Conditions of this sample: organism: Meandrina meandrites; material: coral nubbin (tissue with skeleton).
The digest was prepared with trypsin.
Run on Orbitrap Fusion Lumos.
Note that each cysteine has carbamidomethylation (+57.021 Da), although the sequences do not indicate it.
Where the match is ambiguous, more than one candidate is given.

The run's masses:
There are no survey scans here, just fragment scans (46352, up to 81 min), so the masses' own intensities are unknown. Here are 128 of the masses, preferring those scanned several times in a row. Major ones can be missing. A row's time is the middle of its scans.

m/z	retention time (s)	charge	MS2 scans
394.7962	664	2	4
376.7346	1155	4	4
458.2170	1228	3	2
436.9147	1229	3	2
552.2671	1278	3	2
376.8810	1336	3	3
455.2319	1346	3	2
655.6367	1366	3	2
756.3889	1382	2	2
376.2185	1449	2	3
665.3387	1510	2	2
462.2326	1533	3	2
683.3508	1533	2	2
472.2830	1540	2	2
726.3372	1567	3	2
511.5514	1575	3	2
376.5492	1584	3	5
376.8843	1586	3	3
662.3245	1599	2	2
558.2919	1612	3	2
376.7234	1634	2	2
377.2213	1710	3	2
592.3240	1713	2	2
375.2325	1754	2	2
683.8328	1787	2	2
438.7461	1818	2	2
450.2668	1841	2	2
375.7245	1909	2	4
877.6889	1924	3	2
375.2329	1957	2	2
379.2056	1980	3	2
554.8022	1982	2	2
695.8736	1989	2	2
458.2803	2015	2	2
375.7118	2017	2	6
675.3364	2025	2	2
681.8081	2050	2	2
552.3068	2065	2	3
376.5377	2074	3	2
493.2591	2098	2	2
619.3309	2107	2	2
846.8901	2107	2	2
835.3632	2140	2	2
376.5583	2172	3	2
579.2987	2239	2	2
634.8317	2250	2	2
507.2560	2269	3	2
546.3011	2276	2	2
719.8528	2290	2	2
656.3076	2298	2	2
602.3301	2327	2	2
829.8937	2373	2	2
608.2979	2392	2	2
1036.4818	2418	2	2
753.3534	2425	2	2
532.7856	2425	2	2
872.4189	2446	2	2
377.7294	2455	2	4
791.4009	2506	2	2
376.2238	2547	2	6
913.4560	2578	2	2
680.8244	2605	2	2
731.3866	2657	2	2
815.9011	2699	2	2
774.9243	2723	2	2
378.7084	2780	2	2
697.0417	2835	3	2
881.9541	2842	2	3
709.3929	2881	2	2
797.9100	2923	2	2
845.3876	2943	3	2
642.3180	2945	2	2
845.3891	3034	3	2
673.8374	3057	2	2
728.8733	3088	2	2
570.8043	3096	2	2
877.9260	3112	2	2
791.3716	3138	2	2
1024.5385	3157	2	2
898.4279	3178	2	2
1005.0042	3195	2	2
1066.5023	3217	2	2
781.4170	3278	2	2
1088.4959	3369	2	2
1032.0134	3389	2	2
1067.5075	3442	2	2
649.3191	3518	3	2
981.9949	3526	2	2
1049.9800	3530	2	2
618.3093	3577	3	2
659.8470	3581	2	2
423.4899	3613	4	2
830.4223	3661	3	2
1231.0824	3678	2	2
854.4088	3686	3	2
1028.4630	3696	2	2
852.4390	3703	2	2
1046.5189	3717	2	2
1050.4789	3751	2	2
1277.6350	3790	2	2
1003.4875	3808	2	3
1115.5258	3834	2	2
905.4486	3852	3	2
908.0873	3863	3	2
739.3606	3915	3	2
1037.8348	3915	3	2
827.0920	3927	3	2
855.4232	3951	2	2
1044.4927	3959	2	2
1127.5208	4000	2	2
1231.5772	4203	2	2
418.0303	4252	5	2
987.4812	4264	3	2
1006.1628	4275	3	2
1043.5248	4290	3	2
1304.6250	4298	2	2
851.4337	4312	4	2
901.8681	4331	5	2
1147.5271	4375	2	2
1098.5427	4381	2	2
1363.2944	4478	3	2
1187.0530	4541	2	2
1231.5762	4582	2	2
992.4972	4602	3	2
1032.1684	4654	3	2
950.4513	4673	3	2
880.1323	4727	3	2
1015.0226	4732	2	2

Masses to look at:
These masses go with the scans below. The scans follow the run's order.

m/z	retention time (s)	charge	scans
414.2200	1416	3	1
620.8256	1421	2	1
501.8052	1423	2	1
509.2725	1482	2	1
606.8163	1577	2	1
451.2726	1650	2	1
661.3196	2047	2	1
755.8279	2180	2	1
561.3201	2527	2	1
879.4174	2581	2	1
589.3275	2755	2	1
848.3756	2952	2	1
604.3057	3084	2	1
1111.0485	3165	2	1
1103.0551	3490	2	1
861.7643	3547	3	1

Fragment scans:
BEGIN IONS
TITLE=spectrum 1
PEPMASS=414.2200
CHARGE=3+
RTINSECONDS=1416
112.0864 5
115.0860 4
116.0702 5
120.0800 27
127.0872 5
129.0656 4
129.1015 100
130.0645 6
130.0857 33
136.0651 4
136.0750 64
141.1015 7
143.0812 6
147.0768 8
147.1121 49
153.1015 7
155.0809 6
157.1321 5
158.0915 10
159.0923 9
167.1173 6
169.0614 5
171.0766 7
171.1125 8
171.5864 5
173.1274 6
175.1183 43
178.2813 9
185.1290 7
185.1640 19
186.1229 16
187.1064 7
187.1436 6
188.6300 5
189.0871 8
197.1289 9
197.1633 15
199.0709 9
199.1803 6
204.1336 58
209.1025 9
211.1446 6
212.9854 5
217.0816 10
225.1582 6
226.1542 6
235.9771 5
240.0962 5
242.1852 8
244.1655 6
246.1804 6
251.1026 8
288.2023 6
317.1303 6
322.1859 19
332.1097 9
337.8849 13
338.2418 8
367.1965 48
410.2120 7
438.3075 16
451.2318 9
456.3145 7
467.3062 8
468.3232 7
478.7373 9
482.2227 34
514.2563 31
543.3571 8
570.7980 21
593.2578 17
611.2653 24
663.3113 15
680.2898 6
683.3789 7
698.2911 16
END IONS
Plausible peptides:
#1 KLLTSSEDYGK - 99%
Fragment ions: 129.10 (y1-H2O); 136.08 (imm(Y)); 204.13 (y2); 147.11 (y1); 367.20 (y3); 482.22 (y4); 130.09 (y1-NH3); 611.27 (y5); 593.26 (y5-H2O); 438.31 (b4-H2O); 698.29 (y6); 186.12 (y2-H2O); 332.11 (internal-SED); 242.19 (b2); 338.24 (b3-NH3); 187.11 (y2-NH3); 456.31 (b4); 225.16 (b2-NH3); 680.29 (y6-H2O)

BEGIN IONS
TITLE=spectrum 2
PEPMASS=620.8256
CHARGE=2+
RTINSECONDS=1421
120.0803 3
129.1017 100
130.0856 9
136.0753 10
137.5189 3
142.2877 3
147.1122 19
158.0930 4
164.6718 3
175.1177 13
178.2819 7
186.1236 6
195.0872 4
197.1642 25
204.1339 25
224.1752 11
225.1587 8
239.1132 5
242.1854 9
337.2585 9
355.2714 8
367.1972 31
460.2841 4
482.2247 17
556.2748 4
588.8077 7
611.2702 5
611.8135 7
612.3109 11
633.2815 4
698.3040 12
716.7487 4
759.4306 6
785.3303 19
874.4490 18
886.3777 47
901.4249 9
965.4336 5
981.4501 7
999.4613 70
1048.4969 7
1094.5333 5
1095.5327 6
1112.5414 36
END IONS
Same neutral mass as scan 1, in a different charge state and at about the same time. Recurring here: scan 1's b2, y1, y2, y3, y4, y5 and y6.
Plausible peptides:
#1 KLLTSSEDYGK - 99%
Fragment ions: 129.10 (y1-H2O); 999.46 (y9); 886.38 (y8); 1112.54 (y10); 367.20 (y3); 204.13 (y2); 785.33 (y7); 147.11 (y1); 874.45 (b8); 482.22 (y4); 698.30 (y6); 612.31 (precursor-NH3++); 224.18 (b2-H2O); 136.08 (imm(Y)); 242.19 (b2); 130.09 (y1-NH3); 337.26 (b3-H2O); 355.27 (b3); 225.16 (b2-NH3); 611.81 (precursor-H2O++); 981.45 (y9-H2O); 759.43 (b7); 186.12 (y2-H2O); 1095.53 (b10 isotope); 611.27 (y5); 1094.53 (b10)

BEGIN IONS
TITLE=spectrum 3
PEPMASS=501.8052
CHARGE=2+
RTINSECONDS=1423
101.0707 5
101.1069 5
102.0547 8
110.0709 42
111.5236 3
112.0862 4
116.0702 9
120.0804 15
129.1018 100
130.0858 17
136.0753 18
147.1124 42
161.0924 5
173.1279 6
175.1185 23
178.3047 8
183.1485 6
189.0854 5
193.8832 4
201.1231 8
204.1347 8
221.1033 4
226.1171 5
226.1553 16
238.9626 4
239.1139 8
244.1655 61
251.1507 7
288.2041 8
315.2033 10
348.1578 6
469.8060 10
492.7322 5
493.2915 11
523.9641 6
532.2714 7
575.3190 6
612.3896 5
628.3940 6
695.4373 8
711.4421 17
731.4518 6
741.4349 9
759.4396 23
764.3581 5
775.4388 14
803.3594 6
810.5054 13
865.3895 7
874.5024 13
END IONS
Plausible peptides:
#1 KVM(ox)SLLAPK - 98%
Fragment ions: 129.10 (y1-H2O); 244.17 (y2); 147.11 (y1); 759.44 (b7); 130.09 (y1-NH3); 711.44 (y7-CH4SO); 226.16 (y2-H2O); 775.44 (y7); 874.50 (y8); 810.51 (y8-CH4SO); 493.29 (precursor-NH3++); 315.20 (y3); 469.81 (precursor-CH4SO++); 741.43 (b7-H2O); 348.16 (internal-M(ox)SL); 628.39 (y6); 575.32 (b5); 101.11 (a1)

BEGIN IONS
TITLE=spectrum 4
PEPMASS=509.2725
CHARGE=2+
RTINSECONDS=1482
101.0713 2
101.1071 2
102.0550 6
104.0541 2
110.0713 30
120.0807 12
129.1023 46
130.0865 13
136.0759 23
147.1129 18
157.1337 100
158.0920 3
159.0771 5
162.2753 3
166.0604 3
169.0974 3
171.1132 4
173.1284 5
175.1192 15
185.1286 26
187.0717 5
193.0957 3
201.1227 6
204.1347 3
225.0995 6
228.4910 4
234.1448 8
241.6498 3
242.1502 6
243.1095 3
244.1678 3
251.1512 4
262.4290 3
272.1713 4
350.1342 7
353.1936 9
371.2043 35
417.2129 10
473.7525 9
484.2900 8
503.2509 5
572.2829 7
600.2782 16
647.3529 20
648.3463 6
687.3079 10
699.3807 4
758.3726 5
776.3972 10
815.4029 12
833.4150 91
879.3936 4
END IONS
Plausible peptides:
#1 ALADYLHSK - 99%
Fragment ions: 157.13 (a2); 833.42 (y7); 129.10 (y1-H2O); 371.20 (y3); 110.07 (imm(H)); 185.13 (b2); 136.08 (imm(Y)); 647.35 (y5); 147.11 (y1); 130.09 (y1-NH3); 815.40 (y7-H2O); 417.21 (y7++); 473.75 (y8++); 353.19 (y3-H2O); 234.14 (y2); 484.29 (y4); 350.13 (internal-ADY); 225.10 (internal-HS); 159.08 (internal-AD-CO); 187.07 (internal-AD); 251.15 (internal-LH); 101.11 (imm(K))

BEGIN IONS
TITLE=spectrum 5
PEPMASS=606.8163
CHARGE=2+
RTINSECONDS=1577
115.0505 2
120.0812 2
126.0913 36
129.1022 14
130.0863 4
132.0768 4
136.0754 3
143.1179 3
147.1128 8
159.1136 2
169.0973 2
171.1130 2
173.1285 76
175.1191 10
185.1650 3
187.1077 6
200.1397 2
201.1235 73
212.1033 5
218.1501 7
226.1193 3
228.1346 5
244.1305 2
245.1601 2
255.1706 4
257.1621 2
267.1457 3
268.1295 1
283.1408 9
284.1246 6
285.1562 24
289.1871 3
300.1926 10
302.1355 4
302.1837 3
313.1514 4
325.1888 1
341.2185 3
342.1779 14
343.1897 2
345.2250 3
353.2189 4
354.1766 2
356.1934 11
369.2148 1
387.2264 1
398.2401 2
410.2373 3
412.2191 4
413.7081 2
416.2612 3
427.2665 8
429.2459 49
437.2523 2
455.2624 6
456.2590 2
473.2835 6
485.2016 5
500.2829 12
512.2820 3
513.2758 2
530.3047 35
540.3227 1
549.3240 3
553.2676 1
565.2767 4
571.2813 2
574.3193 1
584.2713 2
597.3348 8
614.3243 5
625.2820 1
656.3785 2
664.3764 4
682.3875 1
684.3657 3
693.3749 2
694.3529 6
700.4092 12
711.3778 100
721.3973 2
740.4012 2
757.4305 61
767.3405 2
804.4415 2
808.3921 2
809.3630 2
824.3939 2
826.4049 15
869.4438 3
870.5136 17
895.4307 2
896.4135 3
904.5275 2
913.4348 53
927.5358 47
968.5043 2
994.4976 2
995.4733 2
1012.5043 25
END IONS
Plausible peptides:
#1 SLVSDPNAPNAK - 99%
Fragment ions: 711.38 (y7); 173.13 (a2); 201.12 (b2); 913.43 (y9); 429.25 (y4); 1012.50 (y10); 826.40 (y8); 129.10 (y1-H2O); 500.28 (y5); 356.19 (y7++); 300.19 (b3); 283.14 (internal-PNA); 147.11 (y1); 218.15 (y2); 694.35 (y7-NH3); 187.11 (internal-VS); 284.12 (internal-VSD-H2O); 614.32 (y6); 212.10 (internal-PN); 302.14 (internal-VSD); 565.28 (internal-PNAPNA); 412.22 (y4-NH3); 130.09 (y1-NH3); 896.41 (y9-NH3); 159.11 (internal-VS-CO); 994.50 (y10-H2O); 895.43 (y9-H2O); 995.47 (b10); 169.10 (internal-AP); 808.39 (y8-H2O); 354.18 (internal-APNA); 413.71 (y8++); 200.14 (y2-H2O); 387.23 (b4); 369.21 (b4-H2O)

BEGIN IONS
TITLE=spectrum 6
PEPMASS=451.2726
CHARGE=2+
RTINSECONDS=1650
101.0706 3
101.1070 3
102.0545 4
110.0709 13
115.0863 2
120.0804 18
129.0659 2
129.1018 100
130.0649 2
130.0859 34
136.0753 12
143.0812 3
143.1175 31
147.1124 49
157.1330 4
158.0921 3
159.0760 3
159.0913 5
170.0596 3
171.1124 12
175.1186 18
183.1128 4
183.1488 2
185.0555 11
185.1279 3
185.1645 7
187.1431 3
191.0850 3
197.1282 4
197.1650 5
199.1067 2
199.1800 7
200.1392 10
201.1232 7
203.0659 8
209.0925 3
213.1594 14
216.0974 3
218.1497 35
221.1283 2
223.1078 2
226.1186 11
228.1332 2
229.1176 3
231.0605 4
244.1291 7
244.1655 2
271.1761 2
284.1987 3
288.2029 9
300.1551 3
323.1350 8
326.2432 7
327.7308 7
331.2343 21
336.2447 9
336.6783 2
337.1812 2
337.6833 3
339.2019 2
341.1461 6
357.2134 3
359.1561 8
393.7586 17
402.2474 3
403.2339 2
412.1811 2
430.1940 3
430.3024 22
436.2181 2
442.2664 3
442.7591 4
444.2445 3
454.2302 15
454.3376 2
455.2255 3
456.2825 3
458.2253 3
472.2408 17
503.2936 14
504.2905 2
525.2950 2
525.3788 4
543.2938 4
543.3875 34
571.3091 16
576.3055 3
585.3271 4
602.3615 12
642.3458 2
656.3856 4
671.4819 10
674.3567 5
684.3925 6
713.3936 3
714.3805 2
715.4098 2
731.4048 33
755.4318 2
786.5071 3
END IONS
Plausible peptides:
#1 VSGDLVALK - 60%
#2 VEAATVLAK - 5%
#3 something unlisted - 35%
The evidence is split between these peptides.
Fragment ions (first sequence): 129.10 (y1-H2O); 147.11 (y1); 130.09 (y1-NH3); 543.39 (y5); 430.30 (y4); 331.23 (y3); 472.24 (b5); 571.31 (b6); 454.23 (b5-H2O); 226.12 (b3-H2O); 359.16 (b4); 244.13 (b3); 341.15 (b4-H2O); 442.76 (precursor-NH3++); 101.11 (imm(K)); 284.20 (internal-LVA); 444.24 (a5); 442.27 (precursor-H2O++); 755.43 (b8); 642.35 (b7)

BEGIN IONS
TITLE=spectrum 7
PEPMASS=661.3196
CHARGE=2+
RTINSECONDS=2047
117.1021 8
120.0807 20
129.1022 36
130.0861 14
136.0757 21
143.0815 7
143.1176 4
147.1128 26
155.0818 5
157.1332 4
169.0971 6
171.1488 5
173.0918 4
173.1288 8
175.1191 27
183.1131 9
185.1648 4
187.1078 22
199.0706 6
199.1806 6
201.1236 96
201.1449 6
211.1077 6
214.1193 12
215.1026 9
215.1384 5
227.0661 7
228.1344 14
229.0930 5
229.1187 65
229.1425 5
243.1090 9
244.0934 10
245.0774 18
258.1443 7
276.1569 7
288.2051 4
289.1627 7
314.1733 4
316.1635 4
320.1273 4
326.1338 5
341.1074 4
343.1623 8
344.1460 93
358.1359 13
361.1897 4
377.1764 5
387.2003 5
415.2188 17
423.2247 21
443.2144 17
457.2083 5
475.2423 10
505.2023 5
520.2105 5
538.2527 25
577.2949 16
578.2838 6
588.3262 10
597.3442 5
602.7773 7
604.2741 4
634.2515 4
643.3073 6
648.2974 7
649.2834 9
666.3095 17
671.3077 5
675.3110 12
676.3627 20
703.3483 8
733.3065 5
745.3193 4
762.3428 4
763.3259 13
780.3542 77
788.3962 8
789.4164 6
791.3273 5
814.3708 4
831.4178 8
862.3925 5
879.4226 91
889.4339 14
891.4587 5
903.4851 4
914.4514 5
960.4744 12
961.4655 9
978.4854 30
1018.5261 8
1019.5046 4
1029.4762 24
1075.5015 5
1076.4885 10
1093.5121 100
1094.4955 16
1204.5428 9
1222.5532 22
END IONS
Plausible peptides:
#1 VEDVVNQDFEK - 99%
Fragment ions: 1093.51 (y9); 201.12 (a2); 344.15 (b3); 879.42 (y7); 780.35 (y6); 229.12 (b2); 129.10 (y1-H2O); 978.49 (y8); 147.11 (y1); 538.25 (y4); 1222.55 (y10); 187.11 (internal-DV-CO); 423.22 (y3); 120.08 (imm(F)); 245.08 (internal-ED); 443.21 (b4); 666.31 (y5); 415.22 (a4); 130.09 (y1-NH3); 358.14 (internal-NQD); 763.33 (y6-NH3); 214.12 (internal-VN); 960.47 (y8-H2O); 244.09 (internal-QD); 1076.49 (y9-NH3); 1204.54 (y10-H2O); 243.11 (internal-NQ); 649.28 (y5-NH3); 961.47 (y8-NH3); 215.10 (internal-DV); 227.07 (internal-ED-H2O); 602.78 (y10-H2O++); 276.16 (y2); 258.14 (y2-H2O); 648.30 (y5-H2O); 211.11 (b2-H2O); 457.21 (internal-VNQD); 326.13 (b3-H2O); 862.39 (y7-NH3); 505.20 (internal-NQDF); 1075.50 (y9-H2O); 762.34 (y6-H2O); 314.17 (internal-DVV)

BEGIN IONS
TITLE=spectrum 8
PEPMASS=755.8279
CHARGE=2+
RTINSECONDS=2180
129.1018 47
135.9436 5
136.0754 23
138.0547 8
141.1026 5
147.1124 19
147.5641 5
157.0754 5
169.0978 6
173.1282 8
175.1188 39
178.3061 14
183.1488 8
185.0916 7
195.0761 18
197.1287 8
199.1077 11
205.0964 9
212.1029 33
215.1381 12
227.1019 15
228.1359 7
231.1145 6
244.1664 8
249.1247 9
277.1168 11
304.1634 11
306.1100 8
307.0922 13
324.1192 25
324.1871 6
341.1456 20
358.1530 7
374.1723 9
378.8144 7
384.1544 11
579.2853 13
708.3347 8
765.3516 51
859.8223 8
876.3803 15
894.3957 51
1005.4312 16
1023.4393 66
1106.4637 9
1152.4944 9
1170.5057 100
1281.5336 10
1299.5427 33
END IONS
Plausible peptides:
#1 NPEFEEGEQFER - 99%
Fragment ions: 1170.51 (y9); 1023.44 (y8); 765.35 (y6); 894.40 (y7); 175.12 (y1); 212.10 (b2); 1299.54 (y10); 324.12 (b3-NH3); 341.15 (b3); 195.08 (b2-NH3); 1005.43 (y8-H2O); 876.38 (y7-H2O); 227.10 (internal-PE); 579.29 (y4); 199.11 (internal-PE-CO); 304.16 (y2); 277.12 (internal-EF); 1281.53 (y10-H2O); 1152.49 (y9-H2O); 374.17 (y6-H2O++); 249.12 (internal-EF-CO); 708.33 (y5)

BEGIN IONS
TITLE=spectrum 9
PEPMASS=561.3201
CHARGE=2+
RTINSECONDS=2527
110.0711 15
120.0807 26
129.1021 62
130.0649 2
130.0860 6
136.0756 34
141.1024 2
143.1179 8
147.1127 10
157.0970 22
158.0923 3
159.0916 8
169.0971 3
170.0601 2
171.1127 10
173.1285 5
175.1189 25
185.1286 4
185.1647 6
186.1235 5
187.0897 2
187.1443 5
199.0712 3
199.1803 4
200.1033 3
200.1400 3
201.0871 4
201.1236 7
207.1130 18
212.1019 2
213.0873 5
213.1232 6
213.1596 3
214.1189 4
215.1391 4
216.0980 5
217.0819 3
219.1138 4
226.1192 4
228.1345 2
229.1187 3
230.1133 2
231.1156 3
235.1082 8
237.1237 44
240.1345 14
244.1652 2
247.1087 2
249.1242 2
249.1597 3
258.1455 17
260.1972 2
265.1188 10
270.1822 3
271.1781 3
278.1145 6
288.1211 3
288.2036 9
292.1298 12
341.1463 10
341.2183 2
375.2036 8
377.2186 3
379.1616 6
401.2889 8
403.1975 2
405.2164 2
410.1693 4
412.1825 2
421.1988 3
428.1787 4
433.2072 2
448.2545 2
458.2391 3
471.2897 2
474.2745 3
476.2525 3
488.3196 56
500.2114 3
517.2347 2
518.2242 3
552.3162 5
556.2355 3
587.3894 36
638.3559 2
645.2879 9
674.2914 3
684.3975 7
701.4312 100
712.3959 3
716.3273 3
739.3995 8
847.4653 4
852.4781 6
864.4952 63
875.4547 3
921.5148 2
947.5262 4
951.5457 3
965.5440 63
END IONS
Plausible peptides:
#1 GVTYNVSLLR - 99%
Fragment ions: 701.43 (y6); 965.54 (y8); 864.50 (y7); 129.10 (a2); 488.32 (y4); 237.12 (internal-TY-CO); 587.39 (y5); 136.08 (imm(Y)); 175.12 (y1); 157.10 (b2); 258.15 (b3); 240.13 (b3-H2O); 265.12 (internal-TY); 288.20 (y2); 401.29 (y3); 201.12 (internal-VT); 379.16 (internal-TYN); 278.11 (internal-YN); 173.13 (internal-VT-CO); 186.12 (internal-NV-CO); 552.32 (precursor-H2O++); 214.12 (internal-NV); 847.47 (y7-NH3); 947.53 (b9); 518.22 (b5-NH3); 271.18 (y2-NH3); 158.09 (y1-NH3); 474.27 (y8-H2O++); 403.20 (b4-H2O); 247.11 (internal-TY-H2O); 471.29 (y4-NH3)

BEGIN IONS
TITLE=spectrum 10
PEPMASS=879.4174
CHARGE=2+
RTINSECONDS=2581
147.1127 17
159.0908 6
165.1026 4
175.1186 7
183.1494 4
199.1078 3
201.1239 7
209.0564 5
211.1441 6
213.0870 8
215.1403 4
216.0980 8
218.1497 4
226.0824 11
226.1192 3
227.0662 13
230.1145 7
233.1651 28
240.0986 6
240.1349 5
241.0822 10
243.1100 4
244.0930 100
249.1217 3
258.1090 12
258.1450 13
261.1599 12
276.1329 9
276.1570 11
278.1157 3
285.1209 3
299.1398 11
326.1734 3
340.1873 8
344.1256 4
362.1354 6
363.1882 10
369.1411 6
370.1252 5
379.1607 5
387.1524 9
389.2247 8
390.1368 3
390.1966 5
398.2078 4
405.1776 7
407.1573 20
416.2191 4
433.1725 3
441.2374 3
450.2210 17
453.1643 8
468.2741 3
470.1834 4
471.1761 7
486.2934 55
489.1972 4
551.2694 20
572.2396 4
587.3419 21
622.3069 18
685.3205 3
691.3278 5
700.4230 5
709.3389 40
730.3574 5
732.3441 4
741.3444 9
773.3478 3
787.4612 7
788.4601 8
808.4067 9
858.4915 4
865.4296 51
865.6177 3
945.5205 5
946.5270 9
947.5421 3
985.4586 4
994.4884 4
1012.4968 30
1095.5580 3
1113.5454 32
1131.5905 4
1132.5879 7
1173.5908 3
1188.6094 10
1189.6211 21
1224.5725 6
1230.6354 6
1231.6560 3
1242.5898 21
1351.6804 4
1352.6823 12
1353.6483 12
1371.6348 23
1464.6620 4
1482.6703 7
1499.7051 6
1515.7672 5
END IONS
Plausible peptides:
#1 N(deam)QYYGGESASITPLEK - 85%
#2 NQ(deam)YYGGESASITPLEK - 10%
The fragments leave the site open.
Fragment ions (first sequence): 244.09 (b2); 486.29 (y4); 587.34 (y5); 407.16 (b3); 147.11 (y1); 227.07 (b2-NH3); 258.15 (y2-H2O); 276.16 (y2); 226.08 (b2-H2O); 1188.61 (y12); 216.10 (a2); 340.19 (internal-PLE); 1482.67 (b14); 787.46 (y7); 945.52 (y9); 700.42 (y6); 379.16 (a3); 1131.59 (y11); 1351.68 (y13); 858.49 (y8); 1464.66 (b14-H2O); 390.14 (b3-NH3); 278.12 (internal-YGG); 441.24 (internal-TPLE); 468.27 (y4-H2O)

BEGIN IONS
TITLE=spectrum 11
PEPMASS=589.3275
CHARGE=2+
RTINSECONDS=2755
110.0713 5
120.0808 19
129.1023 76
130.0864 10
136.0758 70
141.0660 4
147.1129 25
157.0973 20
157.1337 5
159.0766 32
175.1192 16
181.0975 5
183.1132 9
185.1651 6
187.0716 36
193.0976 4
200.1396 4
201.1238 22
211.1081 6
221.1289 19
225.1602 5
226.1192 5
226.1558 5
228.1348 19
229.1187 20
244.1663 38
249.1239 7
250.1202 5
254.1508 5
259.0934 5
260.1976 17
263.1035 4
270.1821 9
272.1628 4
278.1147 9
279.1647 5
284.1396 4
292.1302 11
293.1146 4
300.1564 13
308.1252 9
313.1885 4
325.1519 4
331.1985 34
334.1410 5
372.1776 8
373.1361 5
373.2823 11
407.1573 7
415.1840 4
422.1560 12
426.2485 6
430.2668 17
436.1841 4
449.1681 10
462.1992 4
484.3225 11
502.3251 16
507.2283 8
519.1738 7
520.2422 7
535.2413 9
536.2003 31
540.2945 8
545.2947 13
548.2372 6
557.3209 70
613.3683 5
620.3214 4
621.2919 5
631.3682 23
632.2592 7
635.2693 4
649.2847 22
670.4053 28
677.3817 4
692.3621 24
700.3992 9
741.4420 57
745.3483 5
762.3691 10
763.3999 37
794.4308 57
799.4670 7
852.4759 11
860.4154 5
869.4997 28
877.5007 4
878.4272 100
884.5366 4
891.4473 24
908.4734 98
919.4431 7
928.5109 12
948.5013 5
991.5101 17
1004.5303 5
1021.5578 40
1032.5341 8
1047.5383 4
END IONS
Plausible peptides:
#1 GVINYEEIIK - 99%
Fragment ions: 908.47 (y7); 129.10 (a2); 136.08 (imm(Y)); 794.43 (y6); 1021.56 (y8); 536.20 (internal-NYEE); 147.11 (y1); 891.45 (y7-NH3); 631.37 (y5); 157.10 (b2); 260.20 (y2); 502.33 (y4); 422.16 (internal-YEE); 373.28 (y3); 130.09 (y1-NH3); 535.24 (internal-YEEI); 270.18 (b3); 372.18 (internal-EEI); 520.24 (internal-INYE); 407.16 (internal-NYE); 1004.53 (y8-NH3)
Likely also present: TFEVTDLPVR (2+), giving 175.12 (y1); 249.12 (b2); 484.32 (y4); 700.40 (y6); 799.47 (y7); 928.51 (y8)

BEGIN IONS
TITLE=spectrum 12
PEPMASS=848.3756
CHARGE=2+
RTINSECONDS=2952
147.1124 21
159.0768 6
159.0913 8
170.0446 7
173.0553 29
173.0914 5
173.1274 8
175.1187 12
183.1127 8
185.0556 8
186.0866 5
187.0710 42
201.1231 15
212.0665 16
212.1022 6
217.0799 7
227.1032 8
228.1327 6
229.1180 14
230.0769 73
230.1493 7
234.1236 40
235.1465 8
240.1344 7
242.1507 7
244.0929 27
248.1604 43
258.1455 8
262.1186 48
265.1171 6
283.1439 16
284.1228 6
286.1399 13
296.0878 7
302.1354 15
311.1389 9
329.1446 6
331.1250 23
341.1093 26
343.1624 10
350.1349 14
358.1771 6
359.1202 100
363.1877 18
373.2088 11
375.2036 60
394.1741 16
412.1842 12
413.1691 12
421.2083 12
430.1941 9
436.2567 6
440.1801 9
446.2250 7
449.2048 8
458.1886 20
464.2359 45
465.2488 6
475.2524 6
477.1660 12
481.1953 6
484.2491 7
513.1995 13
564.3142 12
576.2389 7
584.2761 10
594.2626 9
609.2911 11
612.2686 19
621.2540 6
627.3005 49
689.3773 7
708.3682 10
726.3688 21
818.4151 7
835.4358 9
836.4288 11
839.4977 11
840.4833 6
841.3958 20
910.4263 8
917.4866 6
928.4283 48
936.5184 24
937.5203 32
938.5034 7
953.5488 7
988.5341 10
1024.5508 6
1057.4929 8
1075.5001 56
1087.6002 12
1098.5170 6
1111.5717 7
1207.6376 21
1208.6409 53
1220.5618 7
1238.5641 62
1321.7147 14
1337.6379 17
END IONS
Plausible peptides:
#1 DGGEVYFSDVYTDTK - 99%
Fragment ions: 359.12 (b4); 230.08 (b3); 1238.56 (y10); 1075.50 (y9); 627.30 (y5); 928.43 (y8); 464.24 (y4); 248.16 (y2); 187.07 (internal-GE); 173.06 (b2); 244.09 (internal-GGE); 341.11 (b4-H2O); 331.13 (a4); 147.11 (y1); 726.37 (y6); 458.19 (b5); 841.40 (y7); 363.19 (y3); 1337.64 (y11); 212.07 (b3-H2O); 283.14 (internal-YF-CO); 302.14 (internal-SDV); 201.12 (internal-EV-CO); 350.13 (internal-FSD); 229.12 (internal-EV); 513.20 (internal-YFSD); 286.14 (internal-GEV); 609.29 (y5-H2O); 343.16 (internal-GGEV); 430.19 (a5); 311.14 (internal-YF); 440.18 (b5-H2O); 449.20 (internal-GEVY); 1057.49 (y9-H2O); 910.43 (y8-H2O); 1220.56 (y10-H2O); 446.23 (y4-H2O); 230.15 (y2-H2O); 159.08 (internal-GE-CO); 621.25 (b6); 265.12 (internal-YT); 481.20 (internal-YTDT); 284.12 (internal-SDV-H2O)

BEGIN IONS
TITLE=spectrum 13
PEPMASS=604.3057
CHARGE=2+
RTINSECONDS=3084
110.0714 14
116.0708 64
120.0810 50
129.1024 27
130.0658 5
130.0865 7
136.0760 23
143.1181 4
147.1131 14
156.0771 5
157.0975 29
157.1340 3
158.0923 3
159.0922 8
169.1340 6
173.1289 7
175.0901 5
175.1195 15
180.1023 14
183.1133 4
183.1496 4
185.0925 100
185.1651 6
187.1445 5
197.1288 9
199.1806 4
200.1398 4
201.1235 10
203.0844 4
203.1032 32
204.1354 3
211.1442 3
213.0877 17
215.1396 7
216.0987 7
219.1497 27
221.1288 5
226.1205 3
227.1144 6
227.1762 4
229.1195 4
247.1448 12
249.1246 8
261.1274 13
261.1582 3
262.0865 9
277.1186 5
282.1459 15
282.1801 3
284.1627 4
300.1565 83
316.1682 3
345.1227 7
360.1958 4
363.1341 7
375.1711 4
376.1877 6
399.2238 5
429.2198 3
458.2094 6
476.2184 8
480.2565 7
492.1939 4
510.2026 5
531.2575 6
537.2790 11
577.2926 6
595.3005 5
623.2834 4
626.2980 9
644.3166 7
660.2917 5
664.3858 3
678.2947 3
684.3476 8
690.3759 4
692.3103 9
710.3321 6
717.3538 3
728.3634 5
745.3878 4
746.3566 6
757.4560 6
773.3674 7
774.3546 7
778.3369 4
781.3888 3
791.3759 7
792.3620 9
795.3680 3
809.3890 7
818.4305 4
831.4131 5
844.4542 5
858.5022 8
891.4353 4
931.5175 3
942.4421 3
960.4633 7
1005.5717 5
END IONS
Plausible peptides:
#1 IM(ox)NTFSVVPSP - 99%
Fragment ions: 185.09 (y2-H2O); 300.16 (y3); 116.07 (y1); 120.08 (imm(F)); 203.10 (y2); 282.15 (y3-H2O); 261.13 (b2); 692.31 (b6-H2O); 197.13 (b2-CH4SO); 262.09 (internal-M(ox)N); 792.36 (b7-NH3); 476.22 (b4); 249.12 (internal-TF); 809.39 (b7); 363.13 (internal-M(ox)NT); 216.10 (internal-NT); 791.38 (b7-H2O); 345.12 (internal-M(ox)NT-H2O); 458.21 (b4-H2O); 510.20 (internal-M(ox)NTF); 221.13 (internal-TF-CO); 399.22 (y4); 595.30 (precursor-H2O++); 844.45 (b8-CH4SO); 284.16 (internal-VPS); 375.17 (b3); 891.44 (b8-NH3); 623.28 (b5); 745.39 (b7-CH4SO); 781.39 (a7)

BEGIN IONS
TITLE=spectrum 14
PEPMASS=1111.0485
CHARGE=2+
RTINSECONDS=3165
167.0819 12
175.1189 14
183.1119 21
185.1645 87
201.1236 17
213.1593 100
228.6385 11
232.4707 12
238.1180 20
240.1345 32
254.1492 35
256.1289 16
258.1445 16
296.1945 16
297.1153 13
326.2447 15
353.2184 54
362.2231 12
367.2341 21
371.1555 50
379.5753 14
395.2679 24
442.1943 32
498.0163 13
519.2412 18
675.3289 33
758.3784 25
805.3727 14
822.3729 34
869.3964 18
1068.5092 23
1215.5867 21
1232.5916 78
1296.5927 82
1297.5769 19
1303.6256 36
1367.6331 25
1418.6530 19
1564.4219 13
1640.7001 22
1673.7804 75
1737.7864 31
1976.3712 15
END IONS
Plausible peptides:
#1 VIISAPSADAPMFVM(ox)GVNED(me)K - 70%
#2 VIISAPSADAPMFVM(ox)GVNE(me)DK - 20%
The fragments leave the site open.
Fragment ions (first sequence): 213.16 (b2); 185.16 (a2); 1296.59 (y11); 1232.59 (y11-CH4SO); 1673.78 (y16-CH4SO); 371.16 (internal-PSAD); 822.37 (y7); 675.33 (y6); 442.19 (internal-PSADA); 1737.79 (y16); 1367.63 (y12); 395.27 (b4-H2O); 1068.51 (y9); 183.11 (internal-IS-H2O); 238.12 (internal-SAP-H2O); 519.24 (y4); 869.40 (y16++); 201.12 (internal-IS); 256.13 (internal-SAP); 258.14 (y2-H2O); 326.24 (b3)

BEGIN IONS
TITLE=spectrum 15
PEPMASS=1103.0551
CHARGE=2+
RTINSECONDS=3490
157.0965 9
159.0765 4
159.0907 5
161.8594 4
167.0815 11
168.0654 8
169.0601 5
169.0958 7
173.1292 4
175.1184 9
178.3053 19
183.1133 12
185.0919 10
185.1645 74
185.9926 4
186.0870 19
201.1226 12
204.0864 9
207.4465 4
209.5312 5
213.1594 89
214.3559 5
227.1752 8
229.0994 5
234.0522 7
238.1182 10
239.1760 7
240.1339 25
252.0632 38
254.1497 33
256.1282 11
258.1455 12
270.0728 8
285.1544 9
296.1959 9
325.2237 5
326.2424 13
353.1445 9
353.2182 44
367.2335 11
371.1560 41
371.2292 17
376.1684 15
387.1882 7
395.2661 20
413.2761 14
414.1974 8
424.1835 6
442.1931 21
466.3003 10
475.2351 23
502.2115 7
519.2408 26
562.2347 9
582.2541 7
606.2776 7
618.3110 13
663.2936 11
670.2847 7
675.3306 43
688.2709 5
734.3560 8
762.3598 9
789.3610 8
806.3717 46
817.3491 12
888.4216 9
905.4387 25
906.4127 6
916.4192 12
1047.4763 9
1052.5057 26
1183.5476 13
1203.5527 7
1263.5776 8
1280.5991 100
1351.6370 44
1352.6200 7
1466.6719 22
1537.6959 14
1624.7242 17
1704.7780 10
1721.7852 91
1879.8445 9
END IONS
Plausible peptides:
#1 VIISAPSADAPMFVMGVNED(me)K - 75%
#2 VIISAPSADAPMFVMGVNE(me)DK - 15%
The fragments leave the site open.
Fragment ions (first sequence): 1280.60 (y11); 1721.79 (y16); 213.16 (b2); 185.16 (a2); 806.37 (y7); 1351.64 (y12); 675.33 (y6); 371.16 (internal-PSAD); 519.24 (y4); 1052.51 (y9); 905.44 (y8); 475.24 (internal-PMFV); 1466.67 (y13); 442.19 (internal-PSADA); 395.27 (b4-H2O); 1624.72 (y15); 376.17 (internal-PMF); 413.28 (b4); 1537.70 (y14); 326.24 (b3); 1183.55 (y10); 618.31 (y5); 183.11 (internal-IS-H2O); 201.12 (internal-IS); 258.15 (y2-H2O); 167.08 (internal-PS-H2O); 256.13 (internal-SAP); 238.12 (internal-SAP-H2O); 185.09 (internal-PS); 466.30 (b5-H2O); 157.10 (internal-GV); 1879.84 (y18); 227.18 (internal-II); 1263.58 (y11-NH3); 387.19 (y3-H2O); 606.28 (internal-PMFVM); 502.21 (y4-NH3); 169.10 (internal-AP); 229.10 (internal-PM); 159.08 (internal-SA); 173.13 (internal-IS-CO)

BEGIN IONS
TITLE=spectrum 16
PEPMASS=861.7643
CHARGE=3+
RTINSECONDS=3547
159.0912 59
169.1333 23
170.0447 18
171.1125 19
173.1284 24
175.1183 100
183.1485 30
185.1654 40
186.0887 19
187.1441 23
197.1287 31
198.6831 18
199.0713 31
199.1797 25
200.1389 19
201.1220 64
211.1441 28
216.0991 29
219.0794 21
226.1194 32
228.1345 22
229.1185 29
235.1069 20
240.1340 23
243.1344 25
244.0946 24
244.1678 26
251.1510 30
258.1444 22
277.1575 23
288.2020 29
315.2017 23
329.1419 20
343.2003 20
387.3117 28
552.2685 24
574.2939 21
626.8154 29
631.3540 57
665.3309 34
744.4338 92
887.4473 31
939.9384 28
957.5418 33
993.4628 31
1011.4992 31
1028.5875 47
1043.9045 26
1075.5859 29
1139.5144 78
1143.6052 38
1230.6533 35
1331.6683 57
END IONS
Plausible peptides:
#1 LHDDLACSVAGITSDANVLTNQLR - 99%
Fragment ions: 175.12 (y1); 744.43 (y6); 1139.51 (b11); 631.35 (y5); 1331.67 (y12); 1028.59 (y9); 1143.61 (y10); 1230.65 (y11); 665.33 (b6); 957.54 (y8); 993.46 (b9-H2O); 251.15 (b2); 288.20 (y2); 626.82 (b12++); 240.13 (internal-SVA-H2O); 258.14 (internal-SVA); 228.13 (internal-VAG); 343.20 (internal-AGIT)

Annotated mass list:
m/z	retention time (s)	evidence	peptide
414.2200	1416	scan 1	KLLTSSEDYGK
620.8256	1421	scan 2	KLLTSSEDYGK
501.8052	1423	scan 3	KVM(ox)SLLAPK
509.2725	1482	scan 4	ALADYLHSK
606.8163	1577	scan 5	SLVSDPNAPNAK
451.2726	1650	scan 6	VSGDLVALK (uncertain)
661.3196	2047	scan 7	VEDVVNQDFEK
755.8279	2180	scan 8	NPEFEEGEQFER
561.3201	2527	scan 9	GVTYNVSLLR
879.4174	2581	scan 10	N(deam)QYYGGESASITPLEK (site uncertain)
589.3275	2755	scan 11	GVINYEEIIK
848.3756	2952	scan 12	DGGEVYFSDVYTDTK
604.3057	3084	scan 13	IM(ox)NTFSVVPSP
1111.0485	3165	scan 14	VIISAPSADAPMFVM(ox)GVNED(me)K (site uncertain)
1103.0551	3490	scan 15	VIISAPSADAPMFVMGVNED(me)K (site uncertain)
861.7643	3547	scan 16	LHDDLACSVAGITSDANVLTNQLR